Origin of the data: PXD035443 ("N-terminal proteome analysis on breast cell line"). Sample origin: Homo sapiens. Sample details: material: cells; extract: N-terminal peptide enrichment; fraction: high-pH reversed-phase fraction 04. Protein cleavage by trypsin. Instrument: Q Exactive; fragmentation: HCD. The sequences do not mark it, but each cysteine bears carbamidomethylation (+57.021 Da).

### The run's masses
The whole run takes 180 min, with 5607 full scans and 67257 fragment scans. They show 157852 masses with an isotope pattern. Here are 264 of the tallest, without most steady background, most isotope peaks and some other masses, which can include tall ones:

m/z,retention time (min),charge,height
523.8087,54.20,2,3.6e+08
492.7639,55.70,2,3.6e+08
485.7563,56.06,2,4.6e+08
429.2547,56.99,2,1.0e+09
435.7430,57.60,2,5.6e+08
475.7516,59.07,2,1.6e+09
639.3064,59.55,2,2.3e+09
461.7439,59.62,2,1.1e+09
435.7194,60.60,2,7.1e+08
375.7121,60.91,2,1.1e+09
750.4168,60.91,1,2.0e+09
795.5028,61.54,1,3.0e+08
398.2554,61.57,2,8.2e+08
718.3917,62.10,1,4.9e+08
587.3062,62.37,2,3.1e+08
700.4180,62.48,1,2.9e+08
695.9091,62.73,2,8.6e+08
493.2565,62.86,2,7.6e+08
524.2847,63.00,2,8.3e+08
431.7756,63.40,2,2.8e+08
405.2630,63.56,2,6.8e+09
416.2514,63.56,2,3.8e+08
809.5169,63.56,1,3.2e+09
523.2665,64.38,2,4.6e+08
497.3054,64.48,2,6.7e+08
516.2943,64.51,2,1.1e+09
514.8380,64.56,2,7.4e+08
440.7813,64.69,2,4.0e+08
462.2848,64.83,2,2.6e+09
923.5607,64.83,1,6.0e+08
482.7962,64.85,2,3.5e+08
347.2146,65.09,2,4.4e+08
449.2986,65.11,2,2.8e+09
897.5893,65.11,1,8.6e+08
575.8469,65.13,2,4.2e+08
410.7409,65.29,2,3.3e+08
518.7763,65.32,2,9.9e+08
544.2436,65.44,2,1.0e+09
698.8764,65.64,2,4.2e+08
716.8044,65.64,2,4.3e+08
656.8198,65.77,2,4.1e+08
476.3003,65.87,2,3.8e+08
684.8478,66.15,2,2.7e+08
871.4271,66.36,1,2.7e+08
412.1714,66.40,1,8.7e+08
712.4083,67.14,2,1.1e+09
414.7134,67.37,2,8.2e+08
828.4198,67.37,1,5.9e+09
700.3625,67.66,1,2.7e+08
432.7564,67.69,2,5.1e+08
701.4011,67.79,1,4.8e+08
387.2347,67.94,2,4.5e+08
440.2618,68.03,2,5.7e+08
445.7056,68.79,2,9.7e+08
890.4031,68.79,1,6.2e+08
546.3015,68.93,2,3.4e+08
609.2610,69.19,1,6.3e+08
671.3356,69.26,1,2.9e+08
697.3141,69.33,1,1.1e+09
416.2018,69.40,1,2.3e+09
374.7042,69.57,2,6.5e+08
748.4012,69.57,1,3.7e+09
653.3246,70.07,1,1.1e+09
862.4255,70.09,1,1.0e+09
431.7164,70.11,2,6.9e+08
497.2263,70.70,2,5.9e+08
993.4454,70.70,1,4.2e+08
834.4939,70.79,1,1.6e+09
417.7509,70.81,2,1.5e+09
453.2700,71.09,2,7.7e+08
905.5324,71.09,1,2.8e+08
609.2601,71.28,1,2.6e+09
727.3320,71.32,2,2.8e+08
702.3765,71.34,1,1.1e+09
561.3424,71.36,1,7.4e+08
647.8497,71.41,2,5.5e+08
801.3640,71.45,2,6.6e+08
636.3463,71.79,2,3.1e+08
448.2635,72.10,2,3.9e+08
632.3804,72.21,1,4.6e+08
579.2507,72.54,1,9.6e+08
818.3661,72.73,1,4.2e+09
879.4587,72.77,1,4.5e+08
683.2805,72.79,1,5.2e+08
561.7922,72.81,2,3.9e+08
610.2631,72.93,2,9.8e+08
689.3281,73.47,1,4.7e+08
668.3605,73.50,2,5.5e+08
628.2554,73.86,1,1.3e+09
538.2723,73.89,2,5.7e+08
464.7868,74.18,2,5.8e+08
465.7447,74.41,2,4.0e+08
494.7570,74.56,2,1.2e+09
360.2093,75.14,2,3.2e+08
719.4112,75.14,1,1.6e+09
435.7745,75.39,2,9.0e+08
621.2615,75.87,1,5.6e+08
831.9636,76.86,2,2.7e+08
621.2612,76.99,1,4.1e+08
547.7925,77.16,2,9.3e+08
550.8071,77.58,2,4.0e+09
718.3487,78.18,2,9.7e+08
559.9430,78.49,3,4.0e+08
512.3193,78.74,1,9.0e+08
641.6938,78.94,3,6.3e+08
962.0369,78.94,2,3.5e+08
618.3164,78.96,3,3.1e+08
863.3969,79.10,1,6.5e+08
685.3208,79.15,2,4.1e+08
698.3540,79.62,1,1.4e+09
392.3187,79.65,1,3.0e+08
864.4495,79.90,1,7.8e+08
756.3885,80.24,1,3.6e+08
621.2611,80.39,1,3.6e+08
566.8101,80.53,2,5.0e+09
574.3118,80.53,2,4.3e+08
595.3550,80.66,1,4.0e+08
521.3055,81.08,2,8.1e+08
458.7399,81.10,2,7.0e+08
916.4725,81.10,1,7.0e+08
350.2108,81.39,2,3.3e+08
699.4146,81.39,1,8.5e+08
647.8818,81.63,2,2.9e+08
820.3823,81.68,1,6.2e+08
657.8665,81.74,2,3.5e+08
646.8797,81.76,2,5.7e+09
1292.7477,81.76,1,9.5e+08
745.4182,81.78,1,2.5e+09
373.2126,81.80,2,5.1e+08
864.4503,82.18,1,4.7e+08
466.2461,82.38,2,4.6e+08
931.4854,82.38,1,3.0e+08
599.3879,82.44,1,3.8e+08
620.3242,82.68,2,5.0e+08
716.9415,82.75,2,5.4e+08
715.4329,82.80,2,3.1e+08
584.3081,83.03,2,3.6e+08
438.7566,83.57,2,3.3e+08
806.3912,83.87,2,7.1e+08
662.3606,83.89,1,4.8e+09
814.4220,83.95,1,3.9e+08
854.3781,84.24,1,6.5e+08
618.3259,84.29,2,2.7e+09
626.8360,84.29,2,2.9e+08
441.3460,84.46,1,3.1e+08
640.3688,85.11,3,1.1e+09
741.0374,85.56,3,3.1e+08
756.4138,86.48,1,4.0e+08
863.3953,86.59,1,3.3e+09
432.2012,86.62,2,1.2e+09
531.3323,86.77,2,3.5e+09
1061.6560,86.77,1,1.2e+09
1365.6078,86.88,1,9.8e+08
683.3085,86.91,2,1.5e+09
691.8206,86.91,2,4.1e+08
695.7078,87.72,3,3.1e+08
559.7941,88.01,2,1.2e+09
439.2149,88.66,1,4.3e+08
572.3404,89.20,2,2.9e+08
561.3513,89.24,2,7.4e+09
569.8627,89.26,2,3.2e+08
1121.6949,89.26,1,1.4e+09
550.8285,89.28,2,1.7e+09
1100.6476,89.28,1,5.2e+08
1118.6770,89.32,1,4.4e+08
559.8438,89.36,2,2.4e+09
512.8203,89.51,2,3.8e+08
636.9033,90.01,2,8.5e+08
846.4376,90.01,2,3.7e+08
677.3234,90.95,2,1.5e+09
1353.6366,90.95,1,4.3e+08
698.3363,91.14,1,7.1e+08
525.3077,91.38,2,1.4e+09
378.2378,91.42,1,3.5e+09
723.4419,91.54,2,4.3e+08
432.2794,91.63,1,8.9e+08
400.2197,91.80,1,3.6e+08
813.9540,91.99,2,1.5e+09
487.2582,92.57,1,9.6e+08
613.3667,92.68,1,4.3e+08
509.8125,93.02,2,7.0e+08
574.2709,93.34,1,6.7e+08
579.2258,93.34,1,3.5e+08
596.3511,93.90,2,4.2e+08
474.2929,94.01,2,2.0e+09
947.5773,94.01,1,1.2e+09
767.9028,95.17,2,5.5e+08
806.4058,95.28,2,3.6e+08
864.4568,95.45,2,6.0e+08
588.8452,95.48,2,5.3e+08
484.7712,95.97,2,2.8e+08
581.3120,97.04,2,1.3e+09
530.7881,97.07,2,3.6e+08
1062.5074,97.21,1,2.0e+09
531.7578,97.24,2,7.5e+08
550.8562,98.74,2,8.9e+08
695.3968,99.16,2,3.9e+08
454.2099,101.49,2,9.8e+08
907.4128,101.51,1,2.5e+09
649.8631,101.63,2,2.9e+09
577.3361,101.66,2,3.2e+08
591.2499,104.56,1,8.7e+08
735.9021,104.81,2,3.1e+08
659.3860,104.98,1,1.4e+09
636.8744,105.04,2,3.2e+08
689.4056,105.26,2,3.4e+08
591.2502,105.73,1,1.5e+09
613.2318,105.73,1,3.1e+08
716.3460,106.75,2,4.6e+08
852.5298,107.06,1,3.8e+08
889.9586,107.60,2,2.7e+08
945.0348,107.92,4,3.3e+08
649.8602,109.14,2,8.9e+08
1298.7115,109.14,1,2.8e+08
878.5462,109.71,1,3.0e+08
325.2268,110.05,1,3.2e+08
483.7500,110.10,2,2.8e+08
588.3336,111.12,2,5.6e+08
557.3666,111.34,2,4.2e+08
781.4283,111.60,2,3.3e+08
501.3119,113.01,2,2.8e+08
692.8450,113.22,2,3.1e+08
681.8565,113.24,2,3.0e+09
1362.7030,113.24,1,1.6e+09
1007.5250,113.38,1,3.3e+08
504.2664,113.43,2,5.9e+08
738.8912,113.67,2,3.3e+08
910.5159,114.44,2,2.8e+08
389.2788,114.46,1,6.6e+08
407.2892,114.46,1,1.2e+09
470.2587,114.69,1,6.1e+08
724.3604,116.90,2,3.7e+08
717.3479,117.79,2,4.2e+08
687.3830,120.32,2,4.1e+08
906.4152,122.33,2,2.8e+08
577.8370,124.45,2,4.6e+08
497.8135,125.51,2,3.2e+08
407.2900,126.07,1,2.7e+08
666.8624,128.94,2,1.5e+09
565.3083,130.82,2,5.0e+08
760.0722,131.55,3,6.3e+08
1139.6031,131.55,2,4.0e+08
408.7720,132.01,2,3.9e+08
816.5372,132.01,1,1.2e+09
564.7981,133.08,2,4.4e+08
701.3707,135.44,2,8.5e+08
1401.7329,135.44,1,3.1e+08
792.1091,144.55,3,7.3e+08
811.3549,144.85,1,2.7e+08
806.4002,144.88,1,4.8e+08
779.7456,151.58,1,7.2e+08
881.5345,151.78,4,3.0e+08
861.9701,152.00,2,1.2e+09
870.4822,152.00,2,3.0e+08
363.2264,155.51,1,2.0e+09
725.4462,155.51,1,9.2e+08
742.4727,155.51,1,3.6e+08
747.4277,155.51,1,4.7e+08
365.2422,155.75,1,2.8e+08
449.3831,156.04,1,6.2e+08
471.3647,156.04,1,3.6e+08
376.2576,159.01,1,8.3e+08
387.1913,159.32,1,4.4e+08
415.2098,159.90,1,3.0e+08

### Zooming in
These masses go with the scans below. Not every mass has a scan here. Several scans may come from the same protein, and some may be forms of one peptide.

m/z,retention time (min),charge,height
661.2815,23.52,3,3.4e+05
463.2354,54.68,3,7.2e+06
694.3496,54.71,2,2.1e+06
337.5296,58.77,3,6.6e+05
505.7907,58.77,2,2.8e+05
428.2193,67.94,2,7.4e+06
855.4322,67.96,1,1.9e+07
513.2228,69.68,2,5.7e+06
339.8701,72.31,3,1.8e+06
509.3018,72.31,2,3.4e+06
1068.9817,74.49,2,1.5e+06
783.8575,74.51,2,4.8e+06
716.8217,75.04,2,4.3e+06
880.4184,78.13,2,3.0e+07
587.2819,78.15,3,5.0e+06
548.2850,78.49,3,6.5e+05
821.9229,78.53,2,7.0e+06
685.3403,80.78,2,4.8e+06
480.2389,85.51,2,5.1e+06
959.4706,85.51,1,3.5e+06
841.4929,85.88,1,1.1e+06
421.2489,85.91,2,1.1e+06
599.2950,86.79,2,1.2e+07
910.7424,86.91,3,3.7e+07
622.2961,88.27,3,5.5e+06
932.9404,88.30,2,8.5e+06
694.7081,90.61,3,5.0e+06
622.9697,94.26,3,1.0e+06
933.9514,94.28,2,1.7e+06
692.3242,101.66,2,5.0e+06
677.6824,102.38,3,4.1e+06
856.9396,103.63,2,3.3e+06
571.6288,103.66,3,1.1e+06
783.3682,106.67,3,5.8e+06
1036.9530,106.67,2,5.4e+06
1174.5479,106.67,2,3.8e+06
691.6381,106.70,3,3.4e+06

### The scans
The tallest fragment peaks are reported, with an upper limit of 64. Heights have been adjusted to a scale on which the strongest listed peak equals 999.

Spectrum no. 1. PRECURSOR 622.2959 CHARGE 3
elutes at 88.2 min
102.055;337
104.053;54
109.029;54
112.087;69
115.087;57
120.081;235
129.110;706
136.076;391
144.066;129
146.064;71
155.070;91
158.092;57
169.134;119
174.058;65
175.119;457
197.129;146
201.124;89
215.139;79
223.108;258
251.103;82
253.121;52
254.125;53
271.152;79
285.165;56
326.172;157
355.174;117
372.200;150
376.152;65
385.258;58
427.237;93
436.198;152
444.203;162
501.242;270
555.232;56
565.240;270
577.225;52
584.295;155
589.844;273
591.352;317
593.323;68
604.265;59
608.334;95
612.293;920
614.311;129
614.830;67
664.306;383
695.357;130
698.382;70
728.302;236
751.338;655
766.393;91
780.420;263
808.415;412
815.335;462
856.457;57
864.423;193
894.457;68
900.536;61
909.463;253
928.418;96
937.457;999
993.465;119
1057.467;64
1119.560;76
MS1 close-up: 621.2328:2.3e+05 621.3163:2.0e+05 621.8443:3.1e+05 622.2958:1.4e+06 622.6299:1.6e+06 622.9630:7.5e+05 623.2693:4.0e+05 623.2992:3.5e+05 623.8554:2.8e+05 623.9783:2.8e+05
Peak labels: 175.119 y1 +R; 436.198 y3 +NM[Oxidation]; 565.240 y4 +E; 728.302 y5 +Y; 815.335 y6 +S; 928.418 y7 +I; 1057.467 y8 +E; 174.058 b1 +[Acetyl]-M; 444.203 b3 +NR; 612.293 b5 +PA; 355.174 b6^2 +P; 808.415 b7 +V; 937.457 b8 +E; 158.092 y1-NH3; 372.200 y3-CH4SO; 501.242 y4-CH4SO; 664.306 y5-CH4SO; 751.338 y6-CH4SO; 864.423 y7-CH4SO; 993.465 y8-CH4SO; 1119.560 b10-H2O; 146.064 a1; 584.295 a5; 780.420 a7; 909.463 a8; 169.134 internal PV-CO; 197.129 internal PV; 201.124 internal IS; 223.108 internal SY-CO; 251.103 internal SY; 271.152 internal NR; 326.172 internal PVE; 102.055 imm E; 104.053 imm M; 112.087 imm R-NH3; 136.076 imm Y
Sequence: [Acetyl]-MNRPAPVEISYENM[Oxidation]R
Posterior probability: 99%
Alternatives: -

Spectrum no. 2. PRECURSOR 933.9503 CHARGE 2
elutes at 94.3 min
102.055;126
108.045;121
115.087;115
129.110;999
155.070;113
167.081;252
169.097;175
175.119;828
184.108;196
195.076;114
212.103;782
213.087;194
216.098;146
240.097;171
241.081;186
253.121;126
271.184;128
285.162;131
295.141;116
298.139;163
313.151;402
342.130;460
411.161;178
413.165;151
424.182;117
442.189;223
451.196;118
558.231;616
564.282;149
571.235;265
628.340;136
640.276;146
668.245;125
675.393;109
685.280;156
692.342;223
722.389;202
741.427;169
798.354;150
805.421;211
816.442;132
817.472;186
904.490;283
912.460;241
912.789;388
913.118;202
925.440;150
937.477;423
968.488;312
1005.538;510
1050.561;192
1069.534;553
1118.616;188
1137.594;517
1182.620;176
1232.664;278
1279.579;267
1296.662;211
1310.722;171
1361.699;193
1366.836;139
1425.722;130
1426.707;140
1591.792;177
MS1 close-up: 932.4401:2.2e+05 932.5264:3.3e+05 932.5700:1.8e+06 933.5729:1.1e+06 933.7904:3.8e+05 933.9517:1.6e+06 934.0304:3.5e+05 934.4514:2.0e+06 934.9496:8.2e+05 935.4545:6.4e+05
Peak labels: 175.119 y1 +R; 451.196 y3 +M[Oxidation]E; 564.282 y4 +L; 692.342 y5 +Q; 805.421 y6 +L; 968.488 y7 +Y; 1069.534 y8 +T; 1182.620 y9 +L; 1296.662 y10 +N; 212.103 b2 +PN; 313.151 b3 +T; 442.189 b4 +E; 571.235 b5 +E; 685.280 b6 +N; 628.340 y5-CH4SO; 741.427 y6-CH4SO; 904.490 y7-CH4SO; 1005.538 y8-CH4SO; 1118.616 y9-CH4SO; 1232.664 y10-CH4SO; 1361.699 y11-CH4SO; 1591.792 y13-CH4SO; 195.076 b2-NH3; 295.141 b3-H2O; 424.182 b4-H2O; 184.108 a2; 925.440 parent-NH3^2; 102.055 imm E
Sequence: PNTEENLTYLQLM[Oxidation]ER
Posterior probability: 99%
Alternatives: -

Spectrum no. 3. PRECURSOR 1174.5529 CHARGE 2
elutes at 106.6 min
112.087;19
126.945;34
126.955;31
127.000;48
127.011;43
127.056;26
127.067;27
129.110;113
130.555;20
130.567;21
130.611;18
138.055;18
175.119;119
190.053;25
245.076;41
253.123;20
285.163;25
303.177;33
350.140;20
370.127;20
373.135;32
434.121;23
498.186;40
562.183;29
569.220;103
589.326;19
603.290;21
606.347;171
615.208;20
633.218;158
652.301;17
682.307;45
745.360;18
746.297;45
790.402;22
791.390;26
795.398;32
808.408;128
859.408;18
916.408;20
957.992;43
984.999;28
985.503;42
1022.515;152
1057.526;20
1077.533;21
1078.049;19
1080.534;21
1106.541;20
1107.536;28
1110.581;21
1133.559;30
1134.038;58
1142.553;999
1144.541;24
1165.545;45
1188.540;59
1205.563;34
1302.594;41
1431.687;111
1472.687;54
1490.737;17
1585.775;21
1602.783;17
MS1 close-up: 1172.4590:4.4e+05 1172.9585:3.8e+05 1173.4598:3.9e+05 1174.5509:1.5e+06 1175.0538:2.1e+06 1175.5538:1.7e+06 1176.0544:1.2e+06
Peak labels: 175.119 y1 +R; 303.177 y2 +Q; 606.347 y4 +FR; 808.408 y6 +SD; 1205.563 y10; 603.290 y10^2; 745.360 y13^2 +GLN; 1602.783 y14 +L; 957.992 y17^2 +QAL; 1022.515 y18^2 +E; 190.053 b1 +[Acetyl]-M[Oxidation]; 434.121 b3 +DE; 562.183 b4 +Q; 633.218 b5 +A; 746.297 b6 +L; 916.408 b8 +LG; 589.326 y4-NH3; 790.402 y6-H2O; 1188.540 y10-NH3; 1302.594 y11-NH3; 1472.687 y13-NH3; 1585.775 y14-NH3; 370.127 b3-CH4SO; 498.186 b4-CH4SO; 569.220 b5-CH4SO; 615.208 b5-H2O; 682.307 b6-CH4SO; 1142.553 parent-CH4SO^2; 1165.545 parent-H2O^2; 373.135 internal DEQ; 112.087 imm R-NH3
Sequence: [Acetyl]-M[Oxidation]DEQALLGLNPNADSDFRQR
Posterior probability: 99%
Alternatives: -

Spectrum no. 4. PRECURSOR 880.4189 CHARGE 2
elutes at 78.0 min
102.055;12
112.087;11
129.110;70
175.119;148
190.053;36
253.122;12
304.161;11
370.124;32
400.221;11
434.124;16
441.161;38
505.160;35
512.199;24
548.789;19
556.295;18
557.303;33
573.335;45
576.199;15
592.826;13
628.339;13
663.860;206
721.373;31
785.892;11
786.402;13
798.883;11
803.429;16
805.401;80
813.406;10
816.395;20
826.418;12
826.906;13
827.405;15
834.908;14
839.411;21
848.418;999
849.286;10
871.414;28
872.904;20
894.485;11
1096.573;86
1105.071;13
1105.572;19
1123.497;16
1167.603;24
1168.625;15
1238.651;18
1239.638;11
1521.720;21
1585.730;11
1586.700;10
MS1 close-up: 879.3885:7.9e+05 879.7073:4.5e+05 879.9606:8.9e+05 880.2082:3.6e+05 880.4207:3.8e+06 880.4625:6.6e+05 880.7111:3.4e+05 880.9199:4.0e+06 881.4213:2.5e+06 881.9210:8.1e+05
Peak labels: 175.119 y1 +R; 304.161 y2 +E; 573.335 y5 +GVL; 803.429 y7 +TE; 557.303 y10^2 +PGR; 592.826 y11^2 +A; 628.339 y12^2 +A; 663.860 y13^2 +A; 721.373 y14^2 +D; 785.892 y15^2 +E; 190.053 b1 +[Acetyl]-M[Oxidation]; 434.124 b3 +ED; 505.160 b4 +A; 576.199 b5 +A; 1585.730 b15; 400.221 y3-NH3; 786.402 y7-NH3; 1096.573 y10-NH3; 548.789 y10-NH3^2; 1167.603 y11-NH3; 1238.651 y12-NH3; 370.124 b3-CH4SO; 441.161 b4-CH4SO; 512.199 b5-CH4SO; 1123.497 b11-CH4SO; 1521.720 b15-CH4SO; 848.418 parent-CH4SO^2; 871.414 parent-H2O^2; 102.055 imm E; 112.087 imm R-NH3
Sequence: [Acetyl]-M[Oxidation]EDAAAPGRTEGVLER
Posterior probability: 99%
Alternatives: -

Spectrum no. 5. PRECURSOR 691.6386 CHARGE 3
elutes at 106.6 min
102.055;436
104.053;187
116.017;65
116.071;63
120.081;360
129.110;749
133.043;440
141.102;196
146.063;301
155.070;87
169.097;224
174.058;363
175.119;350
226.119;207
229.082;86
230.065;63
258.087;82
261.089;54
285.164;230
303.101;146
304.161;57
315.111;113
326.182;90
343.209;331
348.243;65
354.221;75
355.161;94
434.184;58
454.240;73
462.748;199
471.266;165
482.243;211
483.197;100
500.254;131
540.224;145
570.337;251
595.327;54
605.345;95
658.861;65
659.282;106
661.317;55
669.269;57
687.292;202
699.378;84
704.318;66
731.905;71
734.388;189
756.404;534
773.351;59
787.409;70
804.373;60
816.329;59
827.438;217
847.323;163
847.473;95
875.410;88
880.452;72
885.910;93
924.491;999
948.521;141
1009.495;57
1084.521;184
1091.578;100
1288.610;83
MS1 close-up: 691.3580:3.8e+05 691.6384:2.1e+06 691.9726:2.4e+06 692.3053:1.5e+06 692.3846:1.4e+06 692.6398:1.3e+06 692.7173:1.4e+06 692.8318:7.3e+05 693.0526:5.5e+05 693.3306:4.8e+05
Peak labels: 175.119 y1 +R; 343.209 y3 +PA; 471.266 y4 +Q; 570.337 y5 +V; 699.378 y6 +E; 756.404 y7 +G; 827.438 y8 +A; 924.491 y9 +P; 462.748 y9^2; 1084.521 y10 +C; 1288.610 y12 +GF; 773.351 y14^2 +PC; 885.910 y17^2 +PAG; 174.058 b1 +[Acetyl]-M; 303.101 b2 +E; 326.182 y3-NH3; 454.240 y4-NH3; 146.063 a1; 141.102 internal PA-CO; 169.097 internal PA; 226.119 internal QP; 315.111 internal GPC; 355.161 internal EPAG; 540.224 internal PAGPCG; 102.055 imm E; 104.053 imm M; 120.081 imm F; 133.043 imm C(cam)
Sequence: [Acetyl]-MEPAGPCGFCPAGEVQPAR
Posterior probability: 99%
Alternatives: -

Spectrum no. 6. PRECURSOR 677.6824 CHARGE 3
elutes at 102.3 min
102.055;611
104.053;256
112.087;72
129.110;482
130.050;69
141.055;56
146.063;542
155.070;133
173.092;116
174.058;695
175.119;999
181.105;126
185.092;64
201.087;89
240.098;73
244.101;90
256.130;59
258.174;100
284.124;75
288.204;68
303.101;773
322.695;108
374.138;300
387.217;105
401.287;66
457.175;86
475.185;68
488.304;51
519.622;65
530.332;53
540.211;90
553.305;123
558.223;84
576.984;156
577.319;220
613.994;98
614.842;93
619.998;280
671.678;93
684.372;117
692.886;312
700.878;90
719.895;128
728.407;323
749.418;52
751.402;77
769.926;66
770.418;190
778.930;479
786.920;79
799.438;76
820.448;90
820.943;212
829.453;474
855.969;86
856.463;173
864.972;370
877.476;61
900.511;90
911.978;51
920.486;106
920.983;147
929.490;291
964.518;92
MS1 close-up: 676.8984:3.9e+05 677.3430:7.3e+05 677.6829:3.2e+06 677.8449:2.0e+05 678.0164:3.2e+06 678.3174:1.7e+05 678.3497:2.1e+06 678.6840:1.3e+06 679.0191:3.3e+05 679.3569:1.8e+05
Peak labels: 175.119 y1 +R; 258.174 y4^2 +ALR; 322.695 y5^2 +E; 387.217 y6^2 +E; 614.842 y10^2; 692.886 y12^2 +GV; 728.407 y13^2 +A; 778.930 y14^2 +T; 829.453 y15^2 +T; 553.305 y15^3; 864.972 y16^2 +A; 576.984 y16^3; 929.490 y17^2 +E; 619.998 y17^3; 174.058 b1 +[Acetyl]-M; 303.101 b2 +E; 374.138 b3 +A; 475.185 b4 +T; 684.372 y12-NH3^2; 719.895 y13-NH3^2; 769.926 y14-H2O^2; 770.418 y14-NH3^2; 820.448 y15-H2O^2; 820.943 y15-NH3^2; 855.969 y16-H2O^2; 856.463 y16-NH3^2; 920.486 y17-H2O^2; 920.983 y17-NH3^2; 457.175 b4-H2O; 558.223 b5-H2O; 146.063 a1; 671.678 parent-H2O^3; 173.092 internal AT; 201.087 internal EA; 102.055 imm E; 104.053 imm M; 112.087 imm R-NH3; 577.319 y16^3+i
Sequence: [Acetyl]-MEATTAGVGRLEEEALRR
Posterior probability: 99%
Alternatives: -

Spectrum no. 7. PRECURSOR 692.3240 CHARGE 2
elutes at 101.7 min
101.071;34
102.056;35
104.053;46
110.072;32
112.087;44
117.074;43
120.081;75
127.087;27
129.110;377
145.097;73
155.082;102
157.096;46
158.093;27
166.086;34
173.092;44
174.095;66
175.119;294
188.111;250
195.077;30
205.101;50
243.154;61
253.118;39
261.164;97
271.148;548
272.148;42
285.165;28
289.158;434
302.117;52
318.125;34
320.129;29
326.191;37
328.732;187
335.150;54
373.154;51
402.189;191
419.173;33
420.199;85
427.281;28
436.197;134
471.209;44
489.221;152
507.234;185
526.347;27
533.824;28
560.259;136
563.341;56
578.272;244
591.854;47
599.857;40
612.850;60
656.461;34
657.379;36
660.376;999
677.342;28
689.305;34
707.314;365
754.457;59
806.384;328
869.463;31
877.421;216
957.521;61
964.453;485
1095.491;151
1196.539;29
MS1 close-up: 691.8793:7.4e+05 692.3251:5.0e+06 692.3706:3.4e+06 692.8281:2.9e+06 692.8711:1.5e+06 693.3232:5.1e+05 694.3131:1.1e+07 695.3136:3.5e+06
Peak labels: 289.158 y2 +RN; 436.197 y3 +M[Oxidation]; 507.234 y4 +A; 578.272 y5 +A; 806.384 b8; 877.421 b9 +A; 1095.491 b11 +AM[Oxidation]; 419.173 y3-NH3; 489.221 y4-H2O; 302.117 internal MTS-H2O; 320.129 internal MTS; 104.053 imm M; 112.087 imm R-NH3
Sequence: TGAMTSRTAAM[Oxidation]RN
Posterior probability: 85%
Alternatives: -

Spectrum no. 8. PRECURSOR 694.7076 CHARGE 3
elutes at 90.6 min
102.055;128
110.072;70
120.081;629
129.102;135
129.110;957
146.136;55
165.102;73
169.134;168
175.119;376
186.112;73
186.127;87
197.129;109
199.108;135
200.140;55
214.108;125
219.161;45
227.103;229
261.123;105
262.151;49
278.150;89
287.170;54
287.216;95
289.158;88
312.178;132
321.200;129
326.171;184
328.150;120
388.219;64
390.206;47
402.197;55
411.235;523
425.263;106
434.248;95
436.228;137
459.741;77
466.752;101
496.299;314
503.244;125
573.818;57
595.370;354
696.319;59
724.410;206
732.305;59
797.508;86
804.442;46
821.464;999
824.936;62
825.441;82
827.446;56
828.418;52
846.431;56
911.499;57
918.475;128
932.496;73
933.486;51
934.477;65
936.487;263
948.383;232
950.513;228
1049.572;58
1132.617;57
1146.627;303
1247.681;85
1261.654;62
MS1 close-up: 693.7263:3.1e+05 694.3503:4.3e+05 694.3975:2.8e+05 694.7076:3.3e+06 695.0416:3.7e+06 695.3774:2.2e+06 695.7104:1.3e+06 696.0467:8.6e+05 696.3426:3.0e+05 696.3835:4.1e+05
Peak labels: 932.496 y9; 466.752 y9^2; 1132.617 y11 +VT; 1261.654 y12 +E; 821.464 b7; 411.235 b7^2; 950.513 b8 +E; 1049.572 b9 +V; 825.441 b15^2; 129.102 y1-H2O; 804.442 b7-NH3; 933.486 b8-NH3; 102.055 imm E; 110.072 imm H
Sequence: ARELHTLEVTGLETVAQSK
Posterior probability: 90%
Alternatives: -

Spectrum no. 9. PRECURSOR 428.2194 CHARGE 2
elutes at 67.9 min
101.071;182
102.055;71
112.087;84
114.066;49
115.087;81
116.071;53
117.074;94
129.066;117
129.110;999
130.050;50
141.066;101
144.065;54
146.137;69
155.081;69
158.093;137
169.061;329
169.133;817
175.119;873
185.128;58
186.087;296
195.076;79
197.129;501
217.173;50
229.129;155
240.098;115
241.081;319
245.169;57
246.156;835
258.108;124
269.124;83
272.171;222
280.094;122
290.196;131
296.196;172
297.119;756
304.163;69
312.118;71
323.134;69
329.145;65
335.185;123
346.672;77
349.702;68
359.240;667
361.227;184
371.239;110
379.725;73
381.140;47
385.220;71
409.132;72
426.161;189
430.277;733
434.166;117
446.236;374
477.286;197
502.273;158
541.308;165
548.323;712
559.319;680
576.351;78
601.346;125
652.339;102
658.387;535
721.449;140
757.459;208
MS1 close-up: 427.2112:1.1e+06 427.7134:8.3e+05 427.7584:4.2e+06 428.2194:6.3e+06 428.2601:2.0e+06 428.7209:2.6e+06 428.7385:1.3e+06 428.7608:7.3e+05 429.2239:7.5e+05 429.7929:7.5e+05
Peak labels: 175.119 y1 +R; 246.156 y2 +A; 359.240 y3 +L; 430.277 y4 +A; 559.319 y5 +E; 169.061 b2 +[Gln->pyro-Glu]-QG; 297.119 b3 +Q; 426.161 b4 +E; 158.093 y1-NH3; 229.129 y2-NH3; 541.308 y5-H2O; 335.185 y6-H2O^2; 280.094 b3-NH3; 409.132 b4-NH3; 141.066 a2; 269.124 a3; 185.128 internal AL; 186.087 internal GQ; 240.098 internal QE-H2O; 258.108 internal QE; 329.145 internal QEA; 101.071 imm Q; 102.055 imm E; 112.087 imm R-NH3
Sequence: [Gln->pyro-Glu]-QGQEALAR
Posterior probability: 99%
Alternatives: -

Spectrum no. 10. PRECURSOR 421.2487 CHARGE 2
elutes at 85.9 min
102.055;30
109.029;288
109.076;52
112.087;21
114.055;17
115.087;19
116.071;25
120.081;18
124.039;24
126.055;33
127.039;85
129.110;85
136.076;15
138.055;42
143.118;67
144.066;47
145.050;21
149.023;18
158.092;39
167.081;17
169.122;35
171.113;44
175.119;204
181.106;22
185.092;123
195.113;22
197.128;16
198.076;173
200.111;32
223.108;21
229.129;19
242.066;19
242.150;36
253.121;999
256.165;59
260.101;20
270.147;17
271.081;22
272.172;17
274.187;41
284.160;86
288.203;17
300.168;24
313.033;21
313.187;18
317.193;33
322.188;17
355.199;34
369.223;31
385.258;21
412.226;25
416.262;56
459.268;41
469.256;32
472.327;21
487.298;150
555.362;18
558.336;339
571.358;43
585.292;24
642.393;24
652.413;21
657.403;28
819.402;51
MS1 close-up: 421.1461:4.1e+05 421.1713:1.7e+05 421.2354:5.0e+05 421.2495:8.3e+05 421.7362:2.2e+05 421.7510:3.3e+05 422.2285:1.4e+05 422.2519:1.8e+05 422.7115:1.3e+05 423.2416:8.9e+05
Peak labels: 175.119 y1 +R; 317.193 y3 +AA; 416.262 y4 +V; 487.298 y5 +A; 558.336 y6 +A; 657.403 y7 +V; 114.055 b1 +[Acetyl]-A; 185.092 b2 +A; 284.160 b3 +V; 355.199 b4 +A; 158.092 y1-NH3; 229.129 y2-NH3; 300.168 y3-NH3; 167.081 b2-H2O; 256.165 a3; 242.150 internal AVA; 313.187 internal AVAA; 112.087 imm R-NH3
Sequence: [Acetyl]-AAVAAVAAR
Posterior probability: 99%
Alternatives: -

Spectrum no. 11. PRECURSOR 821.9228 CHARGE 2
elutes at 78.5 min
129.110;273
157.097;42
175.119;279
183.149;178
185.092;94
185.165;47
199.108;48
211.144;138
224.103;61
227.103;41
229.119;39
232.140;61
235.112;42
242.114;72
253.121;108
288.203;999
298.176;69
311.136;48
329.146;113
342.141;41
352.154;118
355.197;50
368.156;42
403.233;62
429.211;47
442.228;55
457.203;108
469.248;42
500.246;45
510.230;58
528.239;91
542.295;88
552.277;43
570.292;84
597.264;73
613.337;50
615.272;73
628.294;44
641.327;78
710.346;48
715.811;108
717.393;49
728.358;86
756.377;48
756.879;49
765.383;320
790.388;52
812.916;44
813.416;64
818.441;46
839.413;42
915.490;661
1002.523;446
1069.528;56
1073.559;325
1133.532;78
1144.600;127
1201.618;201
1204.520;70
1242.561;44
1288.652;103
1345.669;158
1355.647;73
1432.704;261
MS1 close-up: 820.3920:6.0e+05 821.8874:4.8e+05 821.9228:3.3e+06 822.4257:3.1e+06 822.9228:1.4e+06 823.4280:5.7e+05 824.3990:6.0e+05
Peak labels: 175.119 y1 +R; 288.203 y2 +I; 403.233 y3 +D; 717.393 y7; 818.441 y8 +T; 915.490 y9 +P; 1002.523 y10 +S; 1073.559 y11 +A; 1144.600 y12 +A; 1201.618 y13 +G; 1288.652 y14 +S; 1345.669 y15 +G; 1432.704 y16 +S; 765.383 y17^2 +P; 211.144 b2 +LP; 298.176 b3 +S; 355.197 b4 +G; 442.228 b5 +S; 570.292 b7 +GA; 641.327 b8 +A; 728.358 b9 +S; 1355.647 b16; 756.377 y17-H2O^2; 552.277 b7-H2O; 710.346 b9-H2O; 183.149 a2; 542.295 a7; 812.916 parent-H2O^2; 813.416 parent-NH3^2; 157.097 internal PS-CO; 185.092 internal PS; 199.108 internal PT; 224.103 internal PSG-H2O; 229.119 internal DI; 242.114 internal PSG; 329.146 internal PSGS; 457.203 internal PSGSGA; 756.879 y17-H2O^2+i
Sequence: LPSGSGAASPTGSAVDIR
Posterior probability: 99%
Alternatives: -

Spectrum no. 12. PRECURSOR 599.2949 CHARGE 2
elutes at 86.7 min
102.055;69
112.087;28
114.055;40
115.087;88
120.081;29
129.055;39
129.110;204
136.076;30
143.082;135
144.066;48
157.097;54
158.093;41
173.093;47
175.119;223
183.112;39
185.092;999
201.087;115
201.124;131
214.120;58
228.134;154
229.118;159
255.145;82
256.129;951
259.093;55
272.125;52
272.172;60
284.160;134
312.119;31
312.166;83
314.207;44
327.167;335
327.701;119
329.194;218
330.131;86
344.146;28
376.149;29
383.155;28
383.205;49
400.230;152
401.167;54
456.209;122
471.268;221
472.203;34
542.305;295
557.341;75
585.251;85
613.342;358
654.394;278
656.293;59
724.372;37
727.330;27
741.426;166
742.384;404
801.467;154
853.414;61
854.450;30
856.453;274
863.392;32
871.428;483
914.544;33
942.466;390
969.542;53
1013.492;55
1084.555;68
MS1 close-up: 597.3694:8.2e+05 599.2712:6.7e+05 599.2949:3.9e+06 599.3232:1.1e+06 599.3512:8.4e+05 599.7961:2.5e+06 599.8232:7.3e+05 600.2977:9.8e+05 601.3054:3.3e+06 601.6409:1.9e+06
Peak labels: 175.119 y1 +R; 272.172 y2 +P; 329.194 y3 +G; 400.230 y4 +A; 471.268 y5 +A; 542.305 y6 +A; 613.342 y7 +A; 742.384 y8 +E; 871.428 y9 +E; 942.466 y10 +A; 114.055 b1 +[Acetyl]-A; 185.092 b2 +A; 256.129 b3 +A; 327.167 b4 +A; 456.209 b5 +E; 585.251 b6 +E; 656.293 b7 +A; 727.330 b8 +A; 158.093 y1-NH3; 255.145 y2-NH3; 312.166 y3-NH3; 383.205 y4-NH3; 724.372 y8-H2O; 853.414 y9-H2O; 157.097 a2; 228.134 a3; 115.087 internal AA-CO; 143.082 internal AA; 173.093 internal AE-CO; 201.087 internal AE; 214.120 internal AAA; 259.093 internal EE; 272.125 internal AAE; 312.119 internal AEE-H2O; 330.131 internal AEE; 401.167 internal AAEE; 102.055 imm E; 112.087 imm R-NH3
Sequence: [Acetyl]-AAAAEEAAAAGPR
Posterior probability: 99%
Alternatives: -

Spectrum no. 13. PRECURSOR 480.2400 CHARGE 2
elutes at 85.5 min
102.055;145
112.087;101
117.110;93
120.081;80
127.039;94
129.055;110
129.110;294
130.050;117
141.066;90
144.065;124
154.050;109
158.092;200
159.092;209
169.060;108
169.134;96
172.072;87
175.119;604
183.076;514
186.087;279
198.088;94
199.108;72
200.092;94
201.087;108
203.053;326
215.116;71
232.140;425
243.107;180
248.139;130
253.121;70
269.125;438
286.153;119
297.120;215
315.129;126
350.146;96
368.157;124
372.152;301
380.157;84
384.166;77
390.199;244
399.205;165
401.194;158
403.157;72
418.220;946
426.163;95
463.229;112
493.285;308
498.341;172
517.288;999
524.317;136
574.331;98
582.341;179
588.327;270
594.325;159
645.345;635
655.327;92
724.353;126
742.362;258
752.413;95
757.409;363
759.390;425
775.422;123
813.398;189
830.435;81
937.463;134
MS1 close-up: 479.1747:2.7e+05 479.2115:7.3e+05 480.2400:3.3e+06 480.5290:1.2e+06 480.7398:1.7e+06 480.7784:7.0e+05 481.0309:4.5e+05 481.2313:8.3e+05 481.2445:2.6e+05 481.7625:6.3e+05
Peak labels: 175.119 y1 +R; 232.140 y2 +G; 418.220 y3 +W; 517.288 y4 +V; 588.327 y5 +A; 645.345 y6 +G; 759.390 y7 +N; 130.050 b1 +[Acetyl]-S; 201.087 b2 +A; 315.129 b3 +N; 372.152 b4 +G; 158.092 y1-NH3; 215.116 y2-NH3; 401.194 y3-NH3; 286.153 y5-NH3^2; 742.362 y7-NH3; 813.398 y8-NH3; 183.076 b2-H2O; 297.120 b3-H2O; 426.163 b5-NH3; 102.055 a1; 172.072 internal NG; 186.087 internal AN; 243.107 internal ANG; 112.087 imm R-NH3; 159.092 imm W
Sequence: [Acetyl]-SANGAVWGR
Posterior probability: 99%
Alternatives: -

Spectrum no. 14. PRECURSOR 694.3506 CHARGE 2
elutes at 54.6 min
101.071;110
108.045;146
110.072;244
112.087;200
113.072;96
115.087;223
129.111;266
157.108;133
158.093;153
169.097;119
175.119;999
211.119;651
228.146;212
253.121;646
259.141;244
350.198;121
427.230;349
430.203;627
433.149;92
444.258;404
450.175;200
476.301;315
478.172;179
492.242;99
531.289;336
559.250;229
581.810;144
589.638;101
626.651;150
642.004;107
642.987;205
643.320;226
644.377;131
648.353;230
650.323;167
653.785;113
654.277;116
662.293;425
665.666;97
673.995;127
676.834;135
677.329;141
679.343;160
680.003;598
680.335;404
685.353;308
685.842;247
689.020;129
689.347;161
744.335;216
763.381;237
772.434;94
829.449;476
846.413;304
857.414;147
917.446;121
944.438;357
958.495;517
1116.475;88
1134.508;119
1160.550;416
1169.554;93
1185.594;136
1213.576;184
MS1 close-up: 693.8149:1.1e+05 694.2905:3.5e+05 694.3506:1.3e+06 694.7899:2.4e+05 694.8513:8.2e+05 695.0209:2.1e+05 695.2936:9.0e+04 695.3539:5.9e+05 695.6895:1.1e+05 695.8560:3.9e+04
Peak labels: 175.119 y1 +R; 444.258 y4 +PAT; 531.289 y5 +S; 644.377 y6 +L; 772.434 y7 +Q; 829.449 y8 +G; 958.495 y9 +E; 1160.550 y11 +SD; 228.146 b2 +AR; 430.203 b4 +SD; 559.250 b5 +E; 744.335 b7 +GQ; 857.414 b8 +L; 944.438 b9 +S; 1213.576 b12 +PAT; 157.108 y1-H2O; 158.093 y1-NH3; 259.141 y2-NH3; 427.230 y4-NH3; 650.323 y12-NH3^2; 211.119 b2-NH3; 1185.594 a12; 685.353 parent-H2O^2; 685.842 parent-NH3^2; 169.097 internal PA; 101.071 imm Q; 112.087 imm R-NH3
Sequence: ARSDEGQLSPATR
Posterior probability: 99%
Alternatives: -

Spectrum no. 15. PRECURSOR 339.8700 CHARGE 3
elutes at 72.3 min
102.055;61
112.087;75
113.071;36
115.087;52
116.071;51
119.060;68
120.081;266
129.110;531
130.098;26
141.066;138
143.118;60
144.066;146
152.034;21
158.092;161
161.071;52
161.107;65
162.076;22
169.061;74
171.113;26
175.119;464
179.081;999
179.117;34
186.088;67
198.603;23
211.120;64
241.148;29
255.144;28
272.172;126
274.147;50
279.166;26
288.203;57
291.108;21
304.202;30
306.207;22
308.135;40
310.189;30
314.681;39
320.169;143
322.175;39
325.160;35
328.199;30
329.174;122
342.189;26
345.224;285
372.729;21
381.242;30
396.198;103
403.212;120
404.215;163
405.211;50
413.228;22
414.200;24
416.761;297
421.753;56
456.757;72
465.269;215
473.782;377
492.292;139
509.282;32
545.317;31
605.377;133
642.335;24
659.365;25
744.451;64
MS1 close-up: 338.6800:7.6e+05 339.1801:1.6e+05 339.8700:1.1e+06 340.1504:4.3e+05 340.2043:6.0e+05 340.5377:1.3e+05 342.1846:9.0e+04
Peak labels: 175.119 y1 +R; 288.203 y2 +I; 345.224 y3 +G; 492.292 y4 +F; 605.377 y5 +L; 381.242 y6^2 +R; 416.761 y7^2 +A; 473.782 y8^2 +N; 186.088 b2 +AN; 413.228 b4 +AR; 328.199 y3-NH3; 744.451 y6-NH3; 372.729 y6-NH3^2; 465.269 y8-NH3^2; 169.061 b2-NH3; 396.198 b4-NH3; 198.603 b4-NH3^2; 509.282 b5-NH3; 255.144 b5-NH3^2; 158.092 a2; 143.118 internal GI-CO; 171.113 internal GI; 342.189 internal NAR; 112.087 imm R-NH3; 120.081 imm F
Sequence: ANARLFGIR
Posterior probability: 99%
Alternatives: -

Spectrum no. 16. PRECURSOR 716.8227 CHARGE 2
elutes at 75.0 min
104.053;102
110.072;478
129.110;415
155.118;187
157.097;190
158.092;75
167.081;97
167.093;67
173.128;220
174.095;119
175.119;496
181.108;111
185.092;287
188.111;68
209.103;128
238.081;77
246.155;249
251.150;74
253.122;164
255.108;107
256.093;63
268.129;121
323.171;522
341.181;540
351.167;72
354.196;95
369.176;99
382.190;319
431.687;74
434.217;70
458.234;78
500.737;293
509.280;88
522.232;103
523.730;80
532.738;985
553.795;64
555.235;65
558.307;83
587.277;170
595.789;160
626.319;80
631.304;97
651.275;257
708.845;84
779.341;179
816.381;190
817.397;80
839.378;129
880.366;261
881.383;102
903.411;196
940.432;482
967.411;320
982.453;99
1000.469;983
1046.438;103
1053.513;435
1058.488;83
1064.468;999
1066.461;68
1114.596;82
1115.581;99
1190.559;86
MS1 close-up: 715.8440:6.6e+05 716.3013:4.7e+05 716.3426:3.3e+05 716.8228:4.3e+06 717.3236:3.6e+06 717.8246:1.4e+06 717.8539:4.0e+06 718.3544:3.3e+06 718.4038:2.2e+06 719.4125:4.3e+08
Peak labels: 175.119 y1 +R; 246.155 y2 +A; 522.232 y4 +M[Oxidation]E; 651.275 y5 +E; 779.341 y6 +Q; 967.411 y8 +ST; 1064.468 y9 +P; 532.738 y9^2; 256.093 b3 +[Gln->pyro-Glu]-QGS; 369.176 b4 +I; 158.092 y1-NH3; 458.234 y4-CH4SO; 587.277 y5-CH4SO; 816.381 y7-CH4SO; 431.687 y7-H2O^2; 903.411 y8-CH4SO; 1000.469 y9-CH4SO; 500.737 y9-CH4SO^2; 523.730 y9-H2O^2; 238.081 b3-H2O; 351.167 b4-H2O; 341.181 a4; 104.053 imm M
Sequence: [Gln->pyro-Glu]-QGSIPSTQEM[Oxidation]EAR
Posterior probability: 99%
Alternatives: -

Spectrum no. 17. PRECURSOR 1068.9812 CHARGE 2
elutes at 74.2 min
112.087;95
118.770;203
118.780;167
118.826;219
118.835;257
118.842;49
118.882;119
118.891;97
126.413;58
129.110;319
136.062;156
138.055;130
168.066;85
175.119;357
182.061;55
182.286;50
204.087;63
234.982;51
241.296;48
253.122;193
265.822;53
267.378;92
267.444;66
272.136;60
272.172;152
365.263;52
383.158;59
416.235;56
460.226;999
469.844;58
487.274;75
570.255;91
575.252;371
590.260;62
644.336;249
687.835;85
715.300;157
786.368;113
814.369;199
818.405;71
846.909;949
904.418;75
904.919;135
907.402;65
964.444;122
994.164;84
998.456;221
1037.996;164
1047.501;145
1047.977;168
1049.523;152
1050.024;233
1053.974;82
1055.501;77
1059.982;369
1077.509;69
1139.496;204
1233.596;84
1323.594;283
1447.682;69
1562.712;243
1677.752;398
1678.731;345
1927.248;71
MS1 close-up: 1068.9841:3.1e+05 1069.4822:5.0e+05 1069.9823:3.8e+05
Peak labels: 175.119 y1 +R; 460.226 y6; 575.252 y7 +D; 1139.496 y13; 570.255 y13^2; 1323.594 y15 +PS; 846.909 y18^2 +NRV; 904.418 y19^2 +D; 715.300 b6; 814.369 b7 +V; 998.456 b9 +PS; 1447.682 b14; 1562.712 b15 +D; 1677.752 b16 +D; 272.136 y3-NH3; 1077.509 b10-H2O; 1059.982 parent-H2O^2; 112.087 imm R-NH3; 904.919 y19^2+i
Sequence: [Acetyl]-ASEDNRVPSPPPTGDDGGGGGR
Posterior probability: 90%
Alternatives: -

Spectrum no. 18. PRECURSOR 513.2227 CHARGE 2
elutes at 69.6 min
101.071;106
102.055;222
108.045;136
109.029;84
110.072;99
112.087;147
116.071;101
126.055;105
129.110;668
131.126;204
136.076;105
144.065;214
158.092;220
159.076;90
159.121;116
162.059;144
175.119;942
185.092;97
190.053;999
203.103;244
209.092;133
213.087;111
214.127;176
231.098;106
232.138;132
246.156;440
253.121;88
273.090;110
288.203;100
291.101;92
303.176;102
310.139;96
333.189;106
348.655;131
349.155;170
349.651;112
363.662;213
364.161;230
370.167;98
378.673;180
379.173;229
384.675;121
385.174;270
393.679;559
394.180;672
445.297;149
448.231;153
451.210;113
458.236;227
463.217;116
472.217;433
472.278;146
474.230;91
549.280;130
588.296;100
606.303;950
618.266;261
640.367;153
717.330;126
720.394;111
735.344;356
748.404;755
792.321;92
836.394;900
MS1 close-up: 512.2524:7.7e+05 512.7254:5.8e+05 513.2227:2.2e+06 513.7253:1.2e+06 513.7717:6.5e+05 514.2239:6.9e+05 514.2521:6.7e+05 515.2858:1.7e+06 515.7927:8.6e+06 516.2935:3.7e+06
Peak labels: 175.119 y1 +R; 288.203 y2 +L; 448.231 y3 +C; 549.280 y4 +T; 606.303 y5 +G; 735.344 y6 +E; 836.394 y7 +T; 190.053 b1 +[Acetyl]-M[Oxidation]; 291.101 b2 +T; 158.092 y1-NH3; 588.296 y5-H2O; 717.330 y6-H2O; 273.090 b2-H2O; 162.059 a1; 102.055 imm E; 112.087 imm R-NH3
Sequence: [Acetyl]-M[Oxidation]TEGTCLR
Posterior probability: 99%
Alternatives: -

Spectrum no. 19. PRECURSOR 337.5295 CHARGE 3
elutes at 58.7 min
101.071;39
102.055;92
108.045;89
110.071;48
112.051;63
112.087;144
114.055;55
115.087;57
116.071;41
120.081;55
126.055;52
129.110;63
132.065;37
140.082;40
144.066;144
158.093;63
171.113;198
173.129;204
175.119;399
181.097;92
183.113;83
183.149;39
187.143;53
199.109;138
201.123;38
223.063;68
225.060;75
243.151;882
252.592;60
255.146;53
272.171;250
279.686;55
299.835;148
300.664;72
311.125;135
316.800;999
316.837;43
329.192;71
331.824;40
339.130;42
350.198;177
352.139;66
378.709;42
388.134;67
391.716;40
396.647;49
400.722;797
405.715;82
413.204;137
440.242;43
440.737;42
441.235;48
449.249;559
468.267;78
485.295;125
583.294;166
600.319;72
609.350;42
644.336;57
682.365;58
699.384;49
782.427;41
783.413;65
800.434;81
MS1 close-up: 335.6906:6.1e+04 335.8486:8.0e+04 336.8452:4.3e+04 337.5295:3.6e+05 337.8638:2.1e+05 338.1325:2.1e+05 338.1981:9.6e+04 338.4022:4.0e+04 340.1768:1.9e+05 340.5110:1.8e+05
Peak labels: 175.119 y1 +R; 272.171 y2 +P; 485.295 y4 +GR; 243.151 y4^2; 600.319 y5 +D; 300.664 y5^2; 699.384 y6 +V; 350.198 y6^2; 800.434 y7 +T; 400.722 y7^2; 449.249 y8^2 +P; 299.835 y8^3; 158.093 y1-NH3; 255.146 y2-NH3; 468.267 y4-NH3; 583.294 y5-NH3; 682.365 y6-NH3; 782.427 y7-H2O; 783.413 y7-NH3; 391.716 y7-H2O^2; 440.242 y8-H2O^2; 440.737 y8-NH3^2; 183.149 a2; 171.113 internal PT-CO; 173.129 internal TV-CO; 181.097 internal PT-H2O; 183.113 internal TV-H2O; 199.109 internal PT; 201.123 internal TV; 413.204 internal PTVD; 112.087 imm R-NH3
Sequence: IPTVDGRPR
Posterior probability: 99%
Alternatives: -

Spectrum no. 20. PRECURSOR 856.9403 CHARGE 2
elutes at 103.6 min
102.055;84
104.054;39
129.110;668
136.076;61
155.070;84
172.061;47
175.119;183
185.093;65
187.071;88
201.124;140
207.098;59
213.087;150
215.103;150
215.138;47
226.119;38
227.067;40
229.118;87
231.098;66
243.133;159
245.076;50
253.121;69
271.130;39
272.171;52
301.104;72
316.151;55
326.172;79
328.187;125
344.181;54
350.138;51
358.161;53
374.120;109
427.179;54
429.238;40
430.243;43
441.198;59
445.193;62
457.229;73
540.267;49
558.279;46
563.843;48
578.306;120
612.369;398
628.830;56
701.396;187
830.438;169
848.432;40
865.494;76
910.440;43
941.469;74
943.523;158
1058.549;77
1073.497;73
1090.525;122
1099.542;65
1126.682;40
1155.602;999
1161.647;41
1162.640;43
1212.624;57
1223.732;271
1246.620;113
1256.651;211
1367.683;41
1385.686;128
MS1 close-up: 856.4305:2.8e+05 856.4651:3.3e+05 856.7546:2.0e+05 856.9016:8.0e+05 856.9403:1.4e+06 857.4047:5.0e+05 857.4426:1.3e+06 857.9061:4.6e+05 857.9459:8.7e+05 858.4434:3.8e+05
Peak labels: 175.119 y1 +R; 272.171 y2 +P; 430.243 y4 +TG; 701.396 y7 +GTL; 830.438 y8 +E; 943.523 y9 +L; 1058.549 y10 +N[Deamidated]; 1155.602 y11 +P; 578.306 y11^2; 1256.651 y12 +T; 628.830 y12^2; 1385.686 y13 +E; 215.103 b2 +VD; 328.187 b3 +I; 457.229 b4 +E; 558.279 b5 +T; 540.267 b5-H2O; 429.238 a4; 848.432 parent-NH3^2; 185.093 internal PN[Deamidated]-CO; 187.071 internal EG; 201.124 internal DI-CO; 213.087 internal PN[Deamidated]; 215.138 internal TL; 229.118 internal DI; 231.098 internal ET; 243.133 internal IE; 326.172 internal PN[Deamidated]L; 344.181 internal IET; 358.161 internal DIE; 102.055 imm E
Sequence: VDIETPN[Deamidated]LEGTLTGPR
Posterior probability: 99%
Alternatives: -

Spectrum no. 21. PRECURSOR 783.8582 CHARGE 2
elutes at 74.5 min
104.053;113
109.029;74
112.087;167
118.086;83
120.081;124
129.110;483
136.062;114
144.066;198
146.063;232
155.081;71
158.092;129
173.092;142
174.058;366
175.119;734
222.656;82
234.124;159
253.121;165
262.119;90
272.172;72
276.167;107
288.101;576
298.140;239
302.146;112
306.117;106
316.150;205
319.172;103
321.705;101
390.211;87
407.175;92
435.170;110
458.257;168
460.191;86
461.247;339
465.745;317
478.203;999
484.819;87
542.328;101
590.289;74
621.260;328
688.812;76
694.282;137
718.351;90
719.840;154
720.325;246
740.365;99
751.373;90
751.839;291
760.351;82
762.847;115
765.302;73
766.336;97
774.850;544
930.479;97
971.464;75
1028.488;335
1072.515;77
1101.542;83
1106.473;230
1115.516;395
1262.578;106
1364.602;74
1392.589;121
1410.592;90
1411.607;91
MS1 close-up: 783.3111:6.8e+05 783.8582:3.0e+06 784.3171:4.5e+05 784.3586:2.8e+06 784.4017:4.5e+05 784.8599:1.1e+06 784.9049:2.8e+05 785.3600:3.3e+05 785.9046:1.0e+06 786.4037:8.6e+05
Peak labels: 175.119 y1 +R; 319.172 y3 +GS; 390.211 y4 +A; 461.247 y5 +A; 590.289 y6 +E; 718.351 y7 +Q; 174.058 b1 +[Acetyl]-M; 288.101 b2 +N; 435.170 b3 +F; 1106.473 b10; 1392.589 b14; 158.092 y1-NH3; 302.146 y3-NH3; 971.464 y10-NH3; 1028.488 y11-NH3; 1115.516 y12-NH3; 1262.578 y13-NH3; 146.063 a1; 407.175 a3; 1364.602 a14; 774.850 parent-H2O^2; 234.124 internal NF-CO; 262.119 internal NF; 104.053 imm M; 112.087 imm R-NH3; 120.081 imm F
Sequence: [Acetyl]-MNFSGGGRQEAAGSR
Posterior probability: 99%
Alternatives: -

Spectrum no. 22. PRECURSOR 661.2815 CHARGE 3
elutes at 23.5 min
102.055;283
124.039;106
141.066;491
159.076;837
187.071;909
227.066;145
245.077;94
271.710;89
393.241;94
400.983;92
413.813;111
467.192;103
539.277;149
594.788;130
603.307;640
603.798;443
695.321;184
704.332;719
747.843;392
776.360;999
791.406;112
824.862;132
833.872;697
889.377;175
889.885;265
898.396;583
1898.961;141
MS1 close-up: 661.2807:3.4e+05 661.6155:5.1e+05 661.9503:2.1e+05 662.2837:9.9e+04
Peak labels: 791.406 y8; 539.277 y11^2 +SQA; 603.307 y12^2 +Q; 704.332 y14^2 +SD; 747.843 y15^2 +S; 776.360 y16^2 +G; 833.872 y17^2 +D; 898.396 y18^2 +E; 187.071 b2 +GE; 594.788 y12-NH3^2; 695.321 y14-H2O^2; 824.862 y17-H2O^2; 889.377 y18-H2O^2; 889.885 y18-NH3^2; 159.076 a2; 227.066 internal ED-H2O; 245.077 internal ED; 102.055 imm E
Sequence: GEEDGSSDQSQASGTTGGRR
Posterior probability: 90%
Alternatives: -

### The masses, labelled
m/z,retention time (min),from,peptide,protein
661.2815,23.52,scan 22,GEEDGSSDQSQASGTTGGRR,MAGED2
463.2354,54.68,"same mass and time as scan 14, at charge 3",ARSDEGQLSPATR,PLEC
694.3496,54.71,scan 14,ARSDEGQLSPATR,PLEC
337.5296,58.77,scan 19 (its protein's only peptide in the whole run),IPTVDGRPR,NHSL3 (rests on one peptide)
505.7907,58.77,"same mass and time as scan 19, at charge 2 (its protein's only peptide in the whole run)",IPTVDGRPR,NHSL3 (rests on one peptide)
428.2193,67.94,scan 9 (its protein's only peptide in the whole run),[Gln->pyro-Glu]-QGQEALAR,TBCC (rests on one peptide)
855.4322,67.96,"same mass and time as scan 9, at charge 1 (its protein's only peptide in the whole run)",[Gln->pyro-Glu]-QGQEALAR,TBCC (rests on one peptide)
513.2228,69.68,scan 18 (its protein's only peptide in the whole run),[Acetyl]-M[Oxidation]TEGTCLR,LSS (rests on one peptide)
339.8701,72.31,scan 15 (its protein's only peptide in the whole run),ANARLFGIR,RPL13 (rests on one peptide)
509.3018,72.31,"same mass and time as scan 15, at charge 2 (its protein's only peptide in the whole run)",ANARLFGIR,RPL13 (rests on one peptide)
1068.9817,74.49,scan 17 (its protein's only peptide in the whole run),[Acetyl]-ASEDNRVPSPPPTGDDGGGGGR,LRBA (rests on one peptide)
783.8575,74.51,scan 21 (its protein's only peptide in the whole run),[Acetyl]-MNFSGGGRQEAAGSR,TRPT1 (rests on one peptide)
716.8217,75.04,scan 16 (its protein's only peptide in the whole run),[Gln->pyro-Glu]-QGSIPSTQEM[Oxidation]EAR,ZFYVE19 (rests on one peptide)
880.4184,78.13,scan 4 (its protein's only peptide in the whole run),[Acetyl]-M[Oxidation]EDAAAPGRTEGVLER,C1orf50 (rests on one peptide)
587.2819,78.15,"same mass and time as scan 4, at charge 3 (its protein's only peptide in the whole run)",[Acetyl]-M[Oxidation]EDAAAPGRTEGVLER,C1orf50 (rests on one peptide)
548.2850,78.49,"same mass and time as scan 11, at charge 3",LPSGSGAASPTGSAVDIR,AHNAK
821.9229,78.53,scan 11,LPSGSGAASPTGSAVDIR,AHNAK
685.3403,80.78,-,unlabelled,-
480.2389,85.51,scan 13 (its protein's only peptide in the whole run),[Acetyl]-SANGAVWGR,NDUFAF8 (rests on one peptide)
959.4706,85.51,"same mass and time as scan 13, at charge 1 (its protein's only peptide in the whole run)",[Acetyl]-SANGAVWGR,NDUFAF8 (rests on one peptide)
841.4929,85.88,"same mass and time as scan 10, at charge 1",[Acetyl]-AAVAAVAAR,GANAB
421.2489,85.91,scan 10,[Acetyl]-AAVAAVAAR,GANAB
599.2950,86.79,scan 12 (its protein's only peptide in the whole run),[Acetyl]-AAAAEEAAAAGPR,UBE2M (rests on one peptide)
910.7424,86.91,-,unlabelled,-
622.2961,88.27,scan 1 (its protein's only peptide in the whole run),[Acetyl]-MNRPAPVEISYENM[Oxidation]R,PTP4A2 (rests on one peptide)
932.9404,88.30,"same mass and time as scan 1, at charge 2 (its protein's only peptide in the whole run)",[Acetyl]-MNRPAPVEISYENM[Oxidation]R,PTP4A2 (rests on one peptide)
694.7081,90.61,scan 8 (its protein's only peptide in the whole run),ARELHTLEVTGLETVAQSK,Putative ubiquitin-like protein FUBI-like protein ENSP00000310146 (A6NDN8) (rests on one peptide)
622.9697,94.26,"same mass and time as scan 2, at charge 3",PNTEENLTYLQLM[Oxidation]ER,PLEC
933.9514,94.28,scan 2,PNTEENLTYLQLM[Oxidation]ER,PLEC
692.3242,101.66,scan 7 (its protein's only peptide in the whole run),TGAMTSRTAAM[Oxidation]RN,PQBP1 (rests on one peptide)
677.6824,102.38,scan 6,[Acetyl]-MEATTAGVGRLEEEALRR,CCDC12
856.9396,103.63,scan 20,VDIETPN[Deamidated]LEGTLTGPR,AHNAK
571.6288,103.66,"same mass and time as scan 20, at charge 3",VDIETPN[Deamidated]LEGTLTGPR,AHNAK
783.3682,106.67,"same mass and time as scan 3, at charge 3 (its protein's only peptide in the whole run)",[Acetyl]-M[Oxidation]DEQALLGLNPNADSDFRQR,XPOT (rests on one peptide)
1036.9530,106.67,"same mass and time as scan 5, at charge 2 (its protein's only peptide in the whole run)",[Acetyl]-MEPAGPCGFCPAGEVQPAR,ZNHIT2 (rests on one peptide)
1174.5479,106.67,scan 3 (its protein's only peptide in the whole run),[Acetyl]-M[Oxidation]DEQALLGLNPNADSDFRQR,XPOT (rests on one peptide)
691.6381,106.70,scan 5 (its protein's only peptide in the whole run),[Acetyl]-MEPAGPCGFCPAGEVQPAR,ZNHIT2 (rests on one peptide)

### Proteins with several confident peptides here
- Scans 2 and 14: 2 peptides of Plectin (PLEC, Q15149). These scans cover residues 712-724 and 4230-4244 of its 4684 residues.
- Scans 11 and 20: 2 peptides of Neuroblast differentiation-associated protein AHNAK (AHNAK, Q09666). These scans cover residues 208-225 and 541-556 of its 5890 residues.